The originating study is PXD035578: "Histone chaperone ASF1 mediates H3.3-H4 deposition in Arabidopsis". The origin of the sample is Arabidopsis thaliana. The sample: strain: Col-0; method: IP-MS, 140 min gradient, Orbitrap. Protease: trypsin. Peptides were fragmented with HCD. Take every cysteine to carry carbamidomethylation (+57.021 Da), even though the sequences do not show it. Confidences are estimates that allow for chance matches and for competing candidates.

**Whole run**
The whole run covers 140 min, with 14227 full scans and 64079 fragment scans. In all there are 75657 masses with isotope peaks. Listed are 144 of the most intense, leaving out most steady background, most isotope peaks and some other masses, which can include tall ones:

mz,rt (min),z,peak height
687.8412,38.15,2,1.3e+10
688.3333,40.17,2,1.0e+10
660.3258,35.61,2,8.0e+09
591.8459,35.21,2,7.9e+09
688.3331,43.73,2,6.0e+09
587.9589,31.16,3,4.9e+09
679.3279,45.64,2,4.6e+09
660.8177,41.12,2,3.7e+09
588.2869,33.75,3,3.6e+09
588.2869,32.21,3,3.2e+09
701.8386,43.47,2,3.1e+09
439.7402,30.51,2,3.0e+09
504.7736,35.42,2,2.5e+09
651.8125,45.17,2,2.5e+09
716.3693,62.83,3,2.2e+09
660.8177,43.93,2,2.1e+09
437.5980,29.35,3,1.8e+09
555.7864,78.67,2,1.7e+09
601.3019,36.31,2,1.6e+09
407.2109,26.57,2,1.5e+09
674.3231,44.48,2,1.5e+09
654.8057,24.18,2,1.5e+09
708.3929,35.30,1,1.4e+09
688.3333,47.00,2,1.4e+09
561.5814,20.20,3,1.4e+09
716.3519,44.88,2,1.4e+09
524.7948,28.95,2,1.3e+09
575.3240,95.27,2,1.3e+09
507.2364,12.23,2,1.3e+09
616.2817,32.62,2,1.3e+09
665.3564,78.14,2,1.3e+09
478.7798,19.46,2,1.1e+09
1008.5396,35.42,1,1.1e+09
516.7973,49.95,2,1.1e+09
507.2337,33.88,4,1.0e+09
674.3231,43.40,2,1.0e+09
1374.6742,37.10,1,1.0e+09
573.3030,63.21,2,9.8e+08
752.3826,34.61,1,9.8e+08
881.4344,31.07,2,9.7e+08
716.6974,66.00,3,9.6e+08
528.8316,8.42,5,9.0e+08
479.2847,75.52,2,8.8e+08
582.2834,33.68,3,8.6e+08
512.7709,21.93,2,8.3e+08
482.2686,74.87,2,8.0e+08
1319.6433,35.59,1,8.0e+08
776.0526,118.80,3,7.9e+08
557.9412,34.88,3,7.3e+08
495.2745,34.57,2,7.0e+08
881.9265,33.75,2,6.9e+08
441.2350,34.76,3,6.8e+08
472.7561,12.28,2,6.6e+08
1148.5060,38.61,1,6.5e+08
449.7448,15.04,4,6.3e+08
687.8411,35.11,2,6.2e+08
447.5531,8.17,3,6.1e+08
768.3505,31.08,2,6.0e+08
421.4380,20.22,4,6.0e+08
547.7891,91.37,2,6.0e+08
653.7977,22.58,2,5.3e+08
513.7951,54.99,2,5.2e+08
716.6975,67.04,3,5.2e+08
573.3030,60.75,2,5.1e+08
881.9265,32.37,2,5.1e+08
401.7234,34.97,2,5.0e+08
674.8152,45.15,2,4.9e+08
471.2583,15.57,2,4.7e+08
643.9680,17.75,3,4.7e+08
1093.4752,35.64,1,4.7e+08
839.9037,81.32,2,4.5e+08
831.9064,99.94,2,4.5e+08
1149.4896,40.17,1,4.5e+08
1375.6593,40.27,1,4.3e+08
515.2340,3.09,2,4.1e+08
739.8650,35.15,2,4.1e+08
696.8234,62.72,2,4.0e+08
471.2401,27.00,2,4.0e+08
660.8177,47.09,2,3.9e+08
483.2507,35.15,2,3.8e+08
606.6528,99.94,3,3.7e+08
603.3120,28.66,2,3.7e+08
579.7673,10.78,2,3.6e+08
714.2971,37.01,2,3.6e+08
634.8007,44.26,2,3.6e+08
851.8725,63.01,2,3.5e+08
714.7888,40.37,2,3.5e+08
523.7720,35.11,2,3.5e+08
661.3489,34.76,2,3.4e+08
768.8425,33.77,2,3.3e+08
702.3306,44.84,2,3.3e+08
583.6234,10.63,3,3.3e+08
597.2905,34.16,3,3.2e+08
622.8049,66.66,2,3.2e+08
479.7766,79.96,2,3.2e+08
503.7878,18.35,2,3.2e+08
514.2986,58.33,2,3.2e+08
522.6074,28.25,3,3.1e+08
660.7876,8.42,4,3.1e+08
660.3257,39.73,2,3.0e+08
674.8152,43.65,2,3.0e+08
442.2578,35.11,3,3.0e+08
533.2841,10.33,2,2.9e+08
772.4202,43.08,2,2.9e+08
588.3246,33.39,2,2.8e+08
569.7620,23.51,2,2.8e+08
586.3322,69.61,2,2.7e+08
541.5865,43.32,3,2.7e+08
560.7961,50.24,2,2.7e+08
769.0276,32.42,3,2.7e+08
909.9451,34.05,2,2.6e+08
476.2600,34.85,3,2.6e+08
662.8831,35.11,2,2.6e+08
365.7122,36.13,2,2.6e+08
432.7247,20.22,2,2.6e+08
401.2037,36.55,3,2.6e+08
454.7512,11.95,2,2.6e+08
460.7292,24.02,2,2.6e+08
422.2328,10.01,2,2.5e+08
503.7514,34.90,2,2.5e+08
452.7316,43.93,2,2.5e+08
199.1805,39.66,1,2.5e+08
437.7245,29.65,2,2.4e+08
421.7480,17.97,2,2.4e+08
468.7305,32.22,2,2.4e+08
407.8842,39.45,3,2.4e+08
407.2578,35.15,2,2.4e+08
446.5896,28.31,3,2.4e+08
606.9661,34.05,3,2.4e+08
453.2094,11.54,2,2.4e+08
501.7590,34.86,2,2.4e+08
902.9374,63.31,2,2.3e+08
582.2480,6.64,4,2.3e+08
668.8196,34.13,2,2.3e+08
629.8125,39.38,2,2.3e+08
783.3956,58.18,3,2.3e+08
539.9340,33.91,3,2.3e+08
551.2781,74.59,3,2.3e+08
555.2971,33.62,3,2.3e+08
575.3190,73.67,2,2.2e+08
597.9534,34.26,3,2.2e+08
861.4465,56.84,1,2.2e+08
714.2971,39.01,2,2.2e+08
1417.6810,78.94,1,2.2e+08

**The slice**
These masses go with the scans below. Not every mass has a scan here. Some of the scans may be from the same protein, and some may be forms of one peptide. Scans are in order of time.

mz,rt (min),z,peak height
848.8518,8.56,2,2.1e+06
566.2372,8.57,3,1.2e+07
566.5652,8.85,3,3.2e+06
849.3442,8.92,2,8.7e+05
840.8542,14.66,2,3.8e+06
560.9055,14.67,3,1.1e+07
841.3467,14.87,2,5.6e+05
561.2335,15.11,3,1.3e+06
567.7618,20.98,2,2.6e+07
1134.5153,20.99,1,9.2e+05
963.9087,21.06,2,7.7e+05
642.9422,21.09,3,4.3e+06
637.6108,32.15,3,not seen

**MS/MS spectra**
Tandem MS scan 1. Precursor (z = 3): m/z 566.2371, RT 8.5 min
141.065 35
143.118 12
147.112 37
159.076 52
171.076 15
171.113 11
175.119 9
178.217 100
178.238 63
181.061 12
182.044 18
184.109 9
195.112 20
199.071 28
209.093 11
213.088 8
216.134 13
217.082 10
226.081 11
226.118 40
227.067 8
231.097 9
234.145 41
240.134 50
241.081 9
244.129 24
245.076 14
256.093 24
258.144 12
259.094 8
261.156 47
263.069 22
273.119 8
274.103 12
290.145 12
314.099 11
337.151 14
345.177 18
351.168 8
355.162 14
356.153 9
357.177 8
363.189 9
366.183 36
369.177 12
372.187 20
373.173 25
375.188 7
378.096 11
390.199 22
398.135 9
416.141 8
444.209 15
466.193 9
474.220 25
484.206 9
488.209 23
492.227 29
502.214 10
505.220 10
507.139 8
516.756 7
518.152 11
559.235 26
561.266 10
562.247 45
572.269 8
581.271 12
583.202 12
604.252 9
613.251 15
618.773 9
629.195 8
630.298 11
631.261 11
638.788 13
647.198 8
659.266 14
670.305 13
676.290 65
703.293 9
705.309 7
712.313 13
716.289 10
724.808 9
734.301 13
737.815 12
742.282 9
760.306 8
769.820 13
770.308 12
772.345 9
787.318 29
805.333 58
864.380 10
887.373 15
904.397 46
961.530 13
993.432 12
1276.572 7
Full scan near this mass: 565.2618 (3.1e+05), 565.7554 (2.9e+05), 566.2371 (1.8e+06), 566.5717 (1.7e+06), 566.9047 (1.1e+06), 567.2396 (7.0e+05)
Marked peaks: 147.11 = y1 | 261.16 = y2 | 390.20 = y3 | 505.22 = y4 | 562.25 = y5 | 676.29 = y6 | 805.33 = y7 | 904.40 = y8 | 516.76 = y9++ | 581.27 = y10++ | 1276.57 = y11 | 638.79 = y11++ | 712.31 = y12++ | 769.82 = y13++ | 159.08 = b2 | 274.10 = b3 | 244.13 = y2-NH3 | 372.19 = y3-H2O | 373.17 = y3-NH3 | 273.12 = y5-NH3++ | 659.27 = y6-NH3 | 787.32 = y7-H2O | 887.37 = y8-NH3 | 572.27 = y10-H2O++ | 703.29 = y12-H2O++ | 737.82 = y13-CH4SO++ | 141.07 = b2-H2O | 256.09 = b3-H2O | 518.15 = b5-H2O | 647.20 = b6-H2O | 502.21 = b9-H2O++ | 559.24 = b10-H2O++ | 199.07 = internal TD-H2O | 217.08 = internal TD | 227.07 = internal DE-H2O | 240.13 = internal EK-H2O | 245.08 = internal DE | 258.14 = internal EK | 263.07 = internal DM[Oxidation] | 378.10 = internal DM[Oxidation]D | 416.14 = internal ENGD | 507.14 = internal DM[Oxidation]DE
Hits:
1. GTDM[Oxidation]DEKVENGDENK: confident, 99%

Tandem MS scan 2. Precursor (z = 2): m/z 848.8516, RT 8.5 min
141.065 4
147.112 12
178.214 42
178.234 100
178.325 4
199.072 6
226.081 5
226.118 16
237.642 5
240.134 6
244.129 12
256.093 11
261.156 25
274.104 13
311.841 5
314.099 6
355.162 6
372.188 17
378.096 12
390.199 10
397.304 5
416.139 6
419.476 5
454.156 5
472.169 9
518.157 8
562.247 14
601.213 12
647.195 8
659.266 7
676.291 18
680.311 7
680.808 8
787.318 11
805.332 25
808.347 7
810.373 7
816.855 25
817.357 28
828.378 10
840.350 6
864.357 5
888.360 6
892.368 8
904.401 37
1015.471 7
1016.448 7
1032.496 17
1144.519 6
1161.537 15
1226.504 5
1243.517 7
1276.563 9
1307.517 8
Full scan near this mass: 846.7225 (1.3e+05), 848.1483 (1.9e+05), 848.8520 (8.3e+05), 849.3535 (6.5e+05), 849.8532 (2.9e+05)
The same neutral mass as scan 1, at another charge and at about the same time. Shared peaks include scan 1's y1, y2, y3, y5, y6, y7, y8 and y11.
Marked peaks: 147.11 = y1 | 261.16 = y2 | 390.20 = y3 | 562.25 = y5 | 676.29 = y6 | 805.33 = y7 | 904.40 = y8 | 1032.50 = y9 | 1161.54 = y10 | 1276.56 = y11 | 274.10 = b3 | 892.37 = b8 | 1307.52 = b12 | 244.13 = y2-NH3 | 372.19 = y3-H2O | 659.27 = y6-NH3 | 787.32 = y7-H2O | 1015.47 = y9-NH3 | 1144.52 = y10-NH3 | 141.07 = b2-H2O | 256.09 = b3-H2O | 472.17 = b5-CH4SO | 518.16 = b5-H2O | 601.21 = b6-CH4SO | 647.20 = b6-H2O | 828.38 = b8-CH4SO | 816.86 = parent-CH4SO++ | 378.10 = internal DM[Oxidation]D | 416.14 = internal ENGD | 817.36 = parent-CH4SO++ isotope
Hits:
1. GTDM[Oxidation]DEKVENGDENK: confident, 99%

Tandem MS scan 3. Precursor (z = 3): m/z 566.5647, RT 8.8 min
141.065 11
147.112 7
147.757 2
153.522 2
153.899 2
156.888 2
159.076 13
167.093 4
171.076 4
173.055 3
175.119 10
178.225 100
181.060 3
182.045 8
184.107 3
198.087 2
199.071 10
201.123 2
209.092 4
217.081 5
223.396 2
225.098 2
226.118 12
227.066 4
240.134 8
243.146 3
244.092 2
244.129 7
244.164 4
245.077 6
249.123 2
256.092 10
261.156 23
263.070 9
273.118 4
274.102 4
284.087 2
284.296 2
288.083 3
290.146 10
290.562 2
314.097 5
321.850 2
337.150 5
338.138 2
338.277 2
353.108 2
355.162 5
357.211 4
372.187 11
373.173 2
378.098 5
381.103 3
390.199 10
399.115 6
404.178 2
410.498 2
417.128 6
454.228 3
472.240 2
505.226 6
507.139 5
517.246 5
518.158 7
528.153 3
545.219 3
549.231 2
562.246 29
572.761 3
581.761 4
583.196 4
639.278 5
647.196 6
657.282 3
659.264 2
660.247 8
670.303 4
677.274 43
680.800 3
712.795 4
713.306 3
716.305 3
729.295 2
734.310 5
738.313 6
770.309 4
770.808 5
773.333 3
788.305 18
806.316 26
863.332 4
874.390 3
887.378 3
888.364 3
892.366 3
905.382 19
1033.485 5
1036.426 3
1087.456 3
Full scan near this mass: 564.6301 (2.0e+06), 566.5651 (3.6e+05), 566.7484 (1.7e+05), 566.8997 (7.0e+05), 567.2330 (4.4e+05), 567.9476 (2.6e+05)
Compared with scan 1, the neutral mass is about 0.98 Da heavier. Shared peaks include scan 1's b2, b3, y1, y2, y3, y4 and y5. Moved by the same mass, divided by the ion's charge: that scan's y6 to 677.27, y7 to 806.32, y8 to 905.38, y9++ to 517.25, y10++ to 581.76.
Marked peaks: 147.11 = y1 | 261.16 = y2 | 390.20 = y3 | 505.23 = y4 | 562.25 = y5 | 677.27 = y6 | 806.32 = y7 | 905.38 = y8 | 1033.49 = y9 | 517.25 = y9++ | 581.76 = y10++ | 639.28 = y11++ | 712.80 = y12++ | 770.31 = y13++ | 159.08 = b2 | 274.10 = b3 | 892.37 = b8 | 243.15 = y2-H2O | 244.13 = y2-NH3 | 372.19 = y3-H2O | 373.17 = y3-NH3 | 545.22 = y5-NH3 | 273.12 = y5-NH3++ | 659.26 = y6-H2O | 660.25 = y6-NH3 | 788.31 = y7-H2O | 887.38 = y8-H2O | 888.36 = y8-NH3 | 572.76 = y10-H2O++ | 680.80 = y12-CH4SO++ | 738.31 = y13-CH4SO++ | 141.07 = b2-H2O | 256.09 = b3-H2O | 518.16 = b5-H2O | 647.20 = b6-H2O | 173.06 = internal N[Deamidated]G | 199.07 = internal TD-H2O | 217.08 = internal TD | 227.07 = internal DE-H2O | 244.09 = internal EN | 245.08 = internal DE | 263.07 = internal DM[Oxidation] | 288.08 = internal N[Deamidated]GD | 357.21 = internal EKV | 378.10 = internal DM[Oxidation]D | 417.13 = internal EN[Deamidated]GD | 472.24 = internal DEKV | 507.14 = internal DM[Oxidation]DE | 770.81 = y13++ isotope
Hits:
1. GTDM[Oxidation]DEKVEN[Deamidated]GDENK: confident, 99%

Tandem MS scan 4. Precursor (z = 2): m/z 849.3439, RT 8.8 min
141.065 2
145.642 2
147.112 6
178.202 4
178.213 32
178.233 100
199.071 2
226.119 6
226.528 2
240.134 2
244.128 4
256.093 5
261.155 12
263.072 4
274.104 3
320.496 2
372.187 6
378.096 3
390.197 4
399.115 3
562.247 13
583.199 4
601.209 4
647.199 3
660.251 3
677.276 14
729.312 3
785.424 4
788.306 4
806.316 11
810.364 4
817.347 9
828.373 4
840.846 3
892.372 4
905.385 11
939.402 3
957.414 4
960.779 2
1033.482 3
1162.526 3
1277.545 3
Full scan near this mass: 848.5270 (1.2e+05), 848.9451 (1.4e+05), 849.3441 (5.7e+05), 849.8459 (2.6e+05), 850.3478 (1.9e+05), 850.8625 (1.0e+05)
The same neutral mass as scan 3, at another charge and at about the same time. Recurring here: scan 3's y1, y2, y3, y5, y6, y7, y8 and y9.
Marked peaks: 147.11 = y1 | 261.16 = y2 | 390.20 = y3 | 562.25 = y5 | 677.28 = y6 | 806.32 = y7 | 905.39 = y8 | 1033.48 = y9 | 1162.53 = y10 | 1277.55 = y11 | 274.10 = b3 | 892.37 = b8 | 244.13 = y2-NH3 | 372.19 = y3-H2O | 660.25 = y6-NH3 | 788.31 = y7-H2O | 141.07 = b2-H2O | 256.09 = b3-H2O | 601.21 = b6-CH4SO | 647.20 = b6-H2O | 828.37 = b8-CH4SO | 957.41 = b9-CH4SO | 817.35 = parent-CH4SO++ | 378.10 = internal DM[Oxidation]D
Hits:
1. GTDM[Oxidation]DEKVEN[Deamidated]GDENK: confident, 99%

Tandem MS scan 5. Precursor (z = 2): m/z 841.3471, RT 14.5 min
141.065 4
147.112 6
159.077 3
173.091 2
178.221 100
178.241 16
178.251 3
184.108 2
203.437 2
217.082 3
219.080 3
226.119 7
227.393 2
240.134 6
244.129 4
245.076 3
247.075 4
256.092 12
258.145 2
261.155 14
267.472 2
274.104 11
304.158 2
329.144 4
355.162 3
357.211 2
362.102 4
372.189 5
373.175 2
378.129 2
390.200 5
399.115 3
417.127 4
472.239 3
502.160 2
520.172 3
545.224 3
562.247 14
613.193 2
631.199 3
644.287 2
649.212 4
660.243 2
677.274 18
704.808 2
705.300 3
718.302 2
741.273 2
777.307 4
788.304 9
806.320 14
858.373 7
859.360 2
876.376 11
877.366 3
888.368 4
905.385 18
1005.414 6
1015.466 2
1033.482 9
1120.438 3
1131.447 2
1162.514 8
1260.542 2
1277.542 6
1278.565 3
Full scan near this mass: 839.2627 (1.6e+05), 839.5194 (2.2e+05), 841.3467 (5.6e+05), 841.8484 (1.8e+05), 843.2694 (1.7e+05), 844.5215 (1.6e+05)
Compared with scan 3, this peptide measures about 15.99 Da lighter. Shared peaks include scan 3's y1, y2, y3, y5, y6, y7, y8 and y9. Moved by the same mass, divided by the ion's charge: that scan's b8 to 876.38, y12++ to 704.81.
Marked peaks: 147.11 = y1 | 261.16 = y2 | 390.20 = y3 | 562.25 = y5 | 677.27 = y6 | 806.32 = y7 | 905.39 = y8 | 1033.48 = y9 | 1162.51 = y10 | 1277.54 = y11 | 704.81 = y12++ | 159.08 = b2 | 274.10 = b3 | 520.17 = b5 | 649.21 = b6 | 777.31 = b7 | 876.38 = b8 | 1005.41 = b9 | 1120.44 = b10 | 244.13 = y2-NH3 | 372.19 = y3-H2O | 373.18 = y3-NH3 | 545.22 = y5-NH3 | 660.24 = y6-NH3 | 788.30 = y7-H2O | 888.37 = y8-NH3 | 1015.47 = y9-H2O | 141.07 = b2-H2O | 256.09 = b3-H2O | 502.16 = b5-H2O | 631.20 = b6-H2O | 858.37 = b8-H2O | 859.36 = b8-NH3 | 217.08 = internal TD | 219.08 = internal DM-CO | 240.13 = internal EK-H2O | 245.08 = internal DE | 247.08 = internal DM | 258.15 = internal EK | 357.21 = internal EKV | 362.10 = internal DMD | 417.13 = internal EN[Deamidated]GD | 472.24 = internal DEKV
Hits:
1. GTDMDEKVEN[Deamidated]GDENK: confident, 99%

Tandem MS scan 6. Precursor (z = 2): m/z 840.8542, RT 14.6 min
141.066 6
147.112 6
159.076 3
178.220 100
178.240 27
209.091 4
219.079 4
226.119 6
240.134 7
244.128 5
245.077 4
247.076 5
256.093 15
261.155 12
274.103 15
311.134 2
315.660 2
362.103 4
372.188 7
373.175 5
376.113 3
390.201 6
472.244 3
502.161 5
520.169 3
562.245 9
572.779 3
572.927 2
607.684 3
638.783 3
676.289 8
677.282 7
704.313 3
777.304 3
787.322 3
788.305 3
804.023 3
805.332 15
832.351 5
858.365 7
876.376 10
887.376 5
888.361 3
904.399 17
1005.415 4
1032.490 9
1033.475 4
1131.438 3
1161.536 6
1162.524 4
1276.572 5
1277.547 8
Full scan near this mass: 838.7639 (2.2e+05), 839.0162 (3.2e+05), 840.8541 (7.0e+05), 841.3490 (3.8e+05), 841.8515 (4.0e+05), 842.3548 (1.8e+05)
Compared with scan 5, the neutral mass is about 0.99 Da lighter. Shared peaks include scan 5's b5, b7, b8, b9, y1, y2, y3 and y5. Shifted by that mass: that scan's y6 to 676.29, y7 to 805.33, y8 to 904.40, y9 to 1032.49, y10 to 1161.54.
Marked peaks: 147.11 = y1 | 261.16 = y2 | 390.20 = y3 | 562.25 = y5 | 676.29 = y6 | 805.33 = y7 | 904.40 = y8 | 1032.49 = y9 | 1161.54 = y10 | 1276.57 = y11 | 638.78 = y11++ | 159.08 = b2 | 274.10 = b3 | 520.17 = b5 | 777.30 = b7 | 876.38 = b8 | 1005.42 = b9 | 244.13 = y2-NH3 | 372.19 = y3-H2O | 373.18 = y3-NH3 | 787.32 = y7-H2O | 788.31 = y7-NH3 | 887.38 = y8-NH3 | 141.07 = b2-H2O | 256.09 = b3-H2O | 502.16 = b5-H2O | 858.37 = b8-H2O | 219.08 = internal DM-CO | 245.08 = internal DE | 247.08 = internal DM | 362.10 = internal DMD | 376.11 = internal MDE
Hits:
1. GTDMDEKVENGDENK: confident, 99%

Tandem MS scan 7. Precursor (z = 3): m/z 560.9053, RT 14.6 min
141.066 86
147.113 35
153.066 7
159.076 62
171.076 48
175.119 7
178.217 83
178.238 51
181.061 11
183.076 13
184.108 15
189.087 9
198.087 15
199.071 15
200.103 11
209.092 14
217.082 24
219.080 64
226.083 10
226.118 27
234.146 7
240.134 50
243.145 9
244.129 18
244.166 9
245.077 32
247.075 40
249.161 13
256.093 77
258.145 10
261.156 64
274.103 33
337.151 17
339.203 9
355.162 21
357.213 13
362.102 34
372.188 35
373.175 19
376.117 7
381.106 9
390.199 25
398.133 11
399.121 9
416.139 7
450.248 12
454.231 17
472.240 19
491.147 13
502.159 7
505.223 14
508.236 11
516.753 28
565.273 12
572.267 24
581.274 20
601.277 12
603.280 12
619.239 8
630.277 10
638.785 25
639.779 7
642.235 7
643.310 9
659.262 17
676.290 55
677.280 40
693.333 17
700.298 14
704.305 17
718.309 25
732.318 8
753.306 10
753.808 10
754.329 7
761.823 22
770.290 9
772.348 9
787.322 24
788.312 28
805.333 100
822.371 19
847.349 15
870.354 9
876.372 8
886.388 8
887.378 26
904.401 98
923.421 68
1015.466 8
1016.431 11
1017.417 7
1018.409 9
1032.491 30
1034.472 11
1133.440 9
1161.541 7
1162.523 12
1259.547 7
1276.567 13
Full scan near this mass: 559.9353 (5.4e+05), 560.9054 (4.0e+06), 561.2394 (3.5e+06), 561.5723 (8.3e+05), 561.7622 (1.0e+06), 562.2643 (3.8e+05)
Same neutral mass as scan 6, at another charge and at about the same time. Shared peaks include that scan's y3, y6, y7, y8, y9, y10, y11 and y11++.
Marked peaks: 147.11 = y1 | 261.16 = y2 | 390.20 = y3 | 505.22 = y4 | 676.29 = y6 | 805.33 = y7 | 904.40 = y8 | 1032.49 = y9 | 516.75 = y9++ | 1161.54 = y10 | 581.27 = y10++ | 1276.57 = y11 | 638.79 = y11++ | 704.31 = y12++ | 761.82 = y13++ | 159.08 = b2 | 274.10 = b3 | 876.37 = b8 | 243.15 = y2-H2O | 244.13 = y2-NH3 | 372.19 = y3-H2O | 373.18 = y3-NH3 | 659.26 = y6-NH3 | 787.32 = y7-H2O | 788.31 = y7-NH3 | 886.39 = y8-H2O | 887.38 = y8-NH3 | 1015.47 = y9-NH3 | 508.24 = y9-NH3++ | 572.27 = y10-H2O++ | 1259.55 = y11-NH3 | 630.28 = y11-NH3++ | 753.31 = y13-NH3++ | 141.07 = b2-H2O | 256.09 = b3-H2O | 502.16 = b5-H2O | 189.09 = internal TD-CO | 199.07 = internal TD-H2O | 217.08 = internal TD | 219.08 = internal DM-CO | 240.13 = internal EK-H2O | 245.08 = internal DE | 247.08 = internal DM | 258.15 = internal EK | 339.20 = internal EKV-H2O | 357.21 = internal EKV | 362.10 = internal DMD | 376.12 = internal MDE | 416.14 = internal ENGD | 472.24 = internal DEKV | 491.15 = internal DMDE | 753.81 = y13-NH3++ isotope
Hits:
1. GTDMDEKVENGDENK: confident, 99%

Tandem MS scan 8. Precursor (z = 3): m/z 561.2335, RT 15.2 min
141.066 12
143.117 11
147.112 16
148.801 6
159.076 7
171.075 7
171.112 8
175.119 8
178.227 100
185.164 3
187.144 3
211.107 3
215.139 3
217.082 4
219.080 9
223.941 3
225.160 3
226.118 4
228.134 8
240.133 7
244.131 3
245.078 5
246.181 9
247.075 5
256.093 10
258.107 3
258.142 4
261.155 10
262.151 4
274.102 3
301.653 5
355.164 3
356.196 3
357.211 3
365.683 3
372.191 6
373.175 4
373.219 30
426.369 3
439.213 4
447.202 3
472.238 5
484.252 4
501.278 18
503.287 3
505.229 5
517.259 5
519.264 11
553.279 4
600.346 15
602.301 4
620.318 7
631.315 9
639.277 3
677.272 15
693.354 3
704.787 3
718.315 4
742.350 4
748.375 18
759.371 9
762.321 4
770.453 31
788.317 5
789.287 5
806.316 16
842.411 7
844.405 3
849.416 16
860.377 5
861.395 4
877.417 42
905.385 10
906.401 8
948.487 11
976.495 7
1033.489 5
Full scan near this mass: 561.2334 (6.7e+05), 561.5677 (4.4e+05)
The same neutral mass as scan 5, at another charge. Recurring here: that scan's b2, b3, y1, y2, y6, y7, y8 and y9.
Marked peaks: 147.11 = y1 | 261.16 = y2 | 505.23 = y4 | 677.27 = y6 | 806.32 = y7 | 905.39 = y8 | 1033.49 = y9 | 639.28 = y11++ | 704.79 = y12++ | 762.32 = y13++ | 159.08 = b2 | 274.10 = b3 | 244.13 = y2-NH3 | 372.19 = y3-H2O | 373.18 = y3-NH3 | 788.32 = y7-H2O | 789.29 = y7-NH3 | 141.07 = b2-H2O | 256.09 = b3-H2O | 357.21 = internal EKV | 472.24 = internal DEKV
Hits:
1. GTDMDEKVEN[Deamidated]GDENK: fairly confident, 95%

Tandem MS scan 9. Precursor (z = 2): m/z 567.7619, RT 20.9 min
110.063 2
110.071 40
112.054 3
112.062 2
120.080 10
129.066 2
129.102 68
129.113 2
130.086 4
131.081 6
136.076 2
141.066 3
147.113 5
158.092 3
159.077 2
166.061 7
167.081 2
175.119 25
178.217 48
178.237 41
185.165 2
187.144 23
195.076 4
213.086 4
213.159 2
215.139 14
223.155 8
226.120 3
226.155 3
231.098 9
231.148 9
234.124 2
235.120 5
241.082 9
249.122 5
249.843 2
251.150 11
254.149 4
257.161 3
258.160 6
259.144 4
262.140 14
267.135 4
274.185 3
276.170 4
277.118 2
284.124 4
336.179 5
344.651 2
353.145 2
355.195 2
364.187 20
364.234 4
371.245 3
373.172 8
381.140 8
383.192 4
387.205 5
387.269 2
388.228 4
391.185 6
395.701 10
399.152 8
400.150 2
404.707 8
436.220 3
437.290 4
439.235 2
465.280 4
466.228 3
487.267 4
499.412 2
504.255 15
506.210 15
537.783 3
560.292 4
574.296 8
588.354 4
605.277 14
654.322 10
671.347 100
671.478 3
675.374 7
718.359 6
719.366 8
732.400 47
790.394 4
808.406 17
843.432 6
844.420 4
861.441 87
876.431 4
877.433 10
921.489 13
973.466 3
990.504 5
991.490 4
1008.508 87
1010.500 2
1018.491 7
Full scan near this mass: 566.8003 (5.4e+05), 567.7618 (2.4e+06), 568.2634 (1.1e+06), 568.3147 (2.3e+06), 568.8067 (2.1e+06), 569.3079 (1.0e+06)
Marked peaks: 147.11 = y1 | 262.14 = y2 | 391.19 = y3 | 506.21 = y4 | 605.28 = y5 | 718.36 = y6 | 876.43 = y8 | 129.10 = y1-H2O | 130.09 = y1-NH3 | 373.17 = y3-H2O | 241.08 = b2-H2O | 399.15 = b4-H2O | 231.10 = a2
Hits:
1. EEGTLVDEDK: fairly confident, 90%
Likely interfering peptide: TIIHPGEVNR (2+), giving 175.12 = y1 | 215.14 = b2 | 388.23 = y3 | 465.28 = b4 | 574.30 = y5 | 671.35 = y6 | 808.41 = y7 | 921.49 = y8

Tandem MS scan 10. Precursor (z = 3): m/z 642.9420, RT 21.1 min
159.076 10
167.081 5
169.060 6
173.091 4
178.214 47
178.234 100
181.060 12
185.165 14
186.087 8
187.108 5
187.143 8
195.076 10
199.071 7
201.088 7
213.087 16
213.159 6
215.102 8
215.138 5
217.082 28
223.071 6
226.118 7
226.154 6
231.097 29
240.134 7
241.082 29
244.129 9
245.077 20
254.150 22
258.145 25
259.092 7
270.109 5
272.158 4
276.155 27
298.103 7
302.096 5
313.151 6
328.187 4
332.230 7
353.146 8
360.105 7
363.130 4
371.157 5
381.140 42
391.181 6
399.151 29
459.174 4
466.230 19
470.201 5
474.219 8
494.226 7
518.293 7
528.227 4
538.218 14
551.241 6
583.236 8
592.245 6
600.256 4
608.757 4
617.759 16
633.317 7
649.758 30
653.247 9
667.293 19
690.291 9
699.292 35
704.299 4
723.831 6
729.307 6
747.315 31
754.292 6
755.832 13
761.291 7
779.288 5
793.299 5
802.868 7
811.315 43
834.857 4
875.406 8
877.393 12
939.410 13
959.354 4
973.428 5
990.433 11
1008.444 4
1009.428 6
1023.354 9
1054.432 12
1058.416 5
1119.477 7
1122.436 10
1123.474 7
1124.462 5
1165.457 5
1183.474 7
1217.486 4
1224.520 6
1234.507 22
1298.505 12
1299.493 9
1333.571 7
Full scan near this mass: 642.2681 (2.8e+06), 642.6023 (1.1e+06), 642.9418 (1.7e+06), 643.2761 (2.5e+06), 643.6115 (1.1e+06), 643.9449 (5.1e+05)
Against scan 9, the neutral mass is about 792.29 Da heavier. Moved by the same mass: that scan's y1 to 939.41 (y8 here), y2 to 1054.43 (y9 here), y3 to 1183.47 (y10 here), y4 to 1298.51 (y11 here).
Marked peaks: 276.16 = y2 | 391.18 = y3 | 538.22 = y4 | 653.25 = y5 | 754.29 = y6 | 811.32 = y7 | 939.41 = y8 | 470.20 = y8++ | 1054.43 = y9 | 1183.47 = y10 | 592.25 = y10++ | 1298.51 = y11 | 649.76 = y11++ | 699.29 = y12++ | 755.83 = y13++ | 834.86 = y15++ | 259.09 = b2 | 258.15 = y2-H2O | 474.22 = y4-CH4SO | 793.30 = y7-H2O | 875.41 = y8-CH4SO | 990.43 = y9-CH4SO | 1119.48 = y10-CH4SO | 1165.46 = y10-H2O | 583.24 = y10-H2O++ | 1234.51 = y11-CH4SO | 617.76 = y11-CH4SO++ | 1333.57 = y12-CH4SO | 667.29 = y12-CH4SO++ | 690.29 = y12-H2O++ | 723.83 = y13-CH4SO++ | 747.32 = y13-NH3++ | 802.87 = y15-CH4SO++ | 241.08 = b2-H2O | 298.10 = b3-H2O | 399.15 = b4-H2O | 231.10 = a2 | 254.15 = internal GTL-H2O | 272.16 = internal GTL | 328.19 = internal LVD | 360.11 = internal DED | 459.17 = internal VDED
Hits:
1. EEGTLVDEDKGTDM[Oxidation]DEK: confident, 99%
Likely interfering peptide: DEGQAEATNMDEDADGKK (3+), giving 245.08 = b2 | 302.10 = b3 | 332.23 = y3 | 518.29 = y5 | 633.32 = y6 | 877.39 = y8

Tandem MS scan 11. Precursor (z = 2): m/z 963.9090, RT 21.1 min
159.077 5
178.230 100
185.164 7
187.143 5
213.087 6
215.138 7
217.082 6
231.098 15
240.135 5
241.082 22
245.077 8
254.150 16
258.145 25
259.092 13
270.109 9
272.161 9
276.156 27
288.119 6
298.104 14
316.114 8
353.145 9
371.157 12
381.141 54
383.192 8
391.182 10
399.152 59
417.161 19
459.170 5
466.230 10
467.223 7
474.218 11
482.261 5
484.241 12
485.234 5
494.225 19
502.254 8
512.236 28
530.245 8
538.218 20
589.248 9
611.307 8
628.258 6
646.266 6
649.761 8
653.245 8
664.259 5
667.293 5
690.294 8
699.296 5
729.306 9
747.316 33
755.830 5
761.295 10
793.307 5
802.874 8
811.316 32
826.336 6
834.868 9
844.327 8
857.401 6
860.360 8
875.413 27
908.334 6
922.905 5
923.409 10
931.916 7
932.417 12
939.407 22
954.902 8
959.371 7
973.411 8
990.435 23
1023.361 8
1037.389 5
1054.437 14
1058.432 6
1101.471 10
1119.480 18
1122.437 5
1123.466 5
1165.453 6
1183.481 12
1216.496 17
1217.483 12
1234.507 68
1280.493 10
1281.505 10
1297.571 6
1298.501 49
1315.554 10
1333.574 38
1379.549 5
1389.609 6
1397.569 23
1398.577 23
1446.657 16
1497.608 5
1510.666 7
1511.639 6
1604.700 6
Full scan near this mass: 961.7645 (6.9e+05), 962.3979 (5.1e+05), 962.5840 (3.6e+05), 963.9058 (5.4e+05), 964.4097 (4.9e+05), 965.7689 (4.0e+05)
The same neutral mass as scan 10, at another charge and at about the same time. Shared peaks include scan 10's y8, y9, y10, y11, y11++, y12++, y13++ and y15++.
Marked peaks: 276.16 = y2 | 391.18 = y3 | 538.22 = y4 | 653.25 = y5 | 811.32 = y7 | 939.41 = y8 | 1054.44 = y9 | 1183.48 = y10 | 1298.50 = y11 | 649.76 = y11++ | 1397.57 = y12 | 699.30 = y12++ | 1510.67 = y13 | 755.83 = y13++ | 834.87 = y15++ | 259.09 = b2 | 316.11 = b3 | 417.16 = b4 | 530.25 = b5 | 1389.61 = b13 | 826.34 = b15++ | 258.15 = y2-H2O | 474.22 = y4-CH4SO | 589.25 = y5-CH4SO | 793.31 = y7-H2O | 875.41 = y8-CH4SO | 990.44 = y9-CH4SO | 1119.48 = y10-CH4SO | 1234.51 = y11-CH4SO | 1280.49 = y11-H2O | 1333.57 = y12-CH4SO | 1379.55 = y12-H2O | 667.29 = y12-CH4SO++ | 690.29 = y12-H2O++ | 1446.66 = y13-CH4SO | 747.32 = y13-NH3++ | 241.08 = b2-H2O | 298.10 = b3-H2O | 399.15 = b4-H2O | 512.24 = b5-H2O | 611.31 = b6-H2O | 231.10 = a2 | 288.12 = a3 | 502.25 = a5 | 931.92 = parent-CH4SO++ | 954.90 = parent-H2O++ | 159.08 = internal GT | 187.14 = internal TL-CO | 215.14 = internal TL | 217.08 = internal TD | 245.08 = internal DE | 254.15 = internal GTL-H2O | 272.16 = internal GTL | 459.17 = internal VDED | 932.42 = parent-CH4SO++ isotope | 1281.51 = y11-H2O isotope | 1398.58 = y12 isotope
Hits:
1. EEGTLVDEDKGTDM[Oxidation]DEK: confident, 99%

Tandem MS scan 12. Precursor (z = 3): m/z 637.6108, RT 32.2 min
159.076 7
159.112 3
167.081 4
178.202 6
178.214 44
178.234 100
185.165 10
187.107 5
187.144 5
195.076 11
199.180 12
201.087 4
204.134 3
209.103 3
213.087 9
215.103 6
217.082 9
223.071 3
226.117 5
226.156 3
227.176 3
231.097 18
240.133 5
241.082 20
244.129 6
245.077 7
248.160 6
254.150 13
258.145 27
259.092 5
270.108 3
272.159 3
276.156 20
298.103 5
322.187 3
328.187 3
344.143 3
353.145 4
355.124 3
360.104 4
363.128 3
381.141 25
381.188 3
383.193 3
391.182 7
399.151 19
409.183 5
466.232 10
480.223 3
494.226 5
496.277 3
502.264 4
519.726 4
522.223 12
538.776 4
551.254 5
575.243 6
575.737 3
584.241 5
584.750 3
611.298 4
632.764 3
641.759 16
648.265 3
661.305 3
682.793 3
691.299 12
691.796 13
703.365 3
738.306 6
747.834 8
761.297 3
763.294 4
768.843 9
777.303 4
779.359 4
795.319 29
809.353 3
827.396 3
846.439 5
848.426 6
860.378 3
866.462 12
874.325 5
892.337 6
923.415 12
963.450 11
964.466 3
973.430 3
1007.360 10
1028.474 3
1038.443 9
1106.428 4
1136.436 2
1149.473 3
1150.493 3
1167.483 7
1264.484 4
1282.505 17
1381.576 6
Relative to scan 11, the neutral mass is about 15.99 Da lighter. Shared peaks include that scan's b2, y2 and y3. Shifted by that mass: that scan's y4 to 522.22, y7 to 795.32, y8 to 923.42, y9 to 1038.44, y10 to 1167.48.
Marked peaks: 276.16 = y2 | 391.18 = y3 | 522.22 = y4 | 738.31 = y6 | 795.32 = y7 | 923.42 = y8 | 1038.44 = y9 | 519.73 = y9++ | 1167.48 = y10 | 584.24 = y10++ | 1282.51 = y11 | 641.76 = y11++ | 1381.58 = y12 | 691.30 = y12++ | 747.83 = y13++ | 259.09 = b2 | 258.15 = y2-H2O | 777.30 = y7-H2O | 1149.47 = y10-H2O | 575.24 = y10-H2O++ | 575.74 = y10-NH3++ | 1264.48 = y11-H2O | 241.08 = b2-H2O | 298.10 = b3-H2O | 399.15 = b4-H2O | 611.30 = b6-H2O | 231.10 = a2 | 254.15 = internal GTL-H2O | 272.16 = internal GTL | 328.19 = internal LVD | 344.14 = internal VDE | 360.10 = internal DED | 691.80 = y12++ isotope
Hits:
1. EEGTLVDEDKGTDMDEK: confident, 99%

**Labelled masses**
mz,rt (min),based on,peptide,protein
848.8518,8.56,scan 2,GTDM[Oxidation]DEKVENGDENK,DEK3
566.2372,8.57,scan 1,GTDM[Oxidation]DEKVENGDENK,DEK3
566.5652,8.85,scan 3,GTDM[Oxidation]DEKVEN[Deamidated]GDENK,DEK3
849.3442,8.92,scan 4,GTDM[Oxidation]DEKVEN[Deamidated]GDENK,DEK3
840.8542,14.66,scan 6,GTDMDEKVENGDENK,DEK3
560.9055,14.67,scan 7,GTDMDEKVENGDENK,DEK3
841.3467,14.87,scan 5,GTDMDEKVEN[Deamidated]GDENK,DEK3
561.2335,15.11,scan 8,GTDMDEKVEN[Deamidated]GDENK,DEK3
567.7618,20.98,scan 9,EEGTLVDEDK,DEK3
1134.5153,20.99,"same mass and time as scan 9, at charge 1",EEGTLVDEDK,DEK3
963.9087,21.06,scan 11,EEGTLVDEDKGTDM[Oxidation]DEK,DEK3
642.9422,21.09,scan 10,EEGTLVDEDKGTDM[Oxidation]DEK,DEK3
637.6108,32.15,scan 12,EEGTLVDEDKGTDMDEK,DEK3

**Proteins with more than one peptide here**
- Scans 1, 2, 3, 4, 5, 6, 7, 8, 9, 10, 11 and 12: 3 peptides of DEK domain-containing chromatin-associated protein 3 (DEK3, Q9SUA1). These scans cover residues 183-207 of its 763 residues.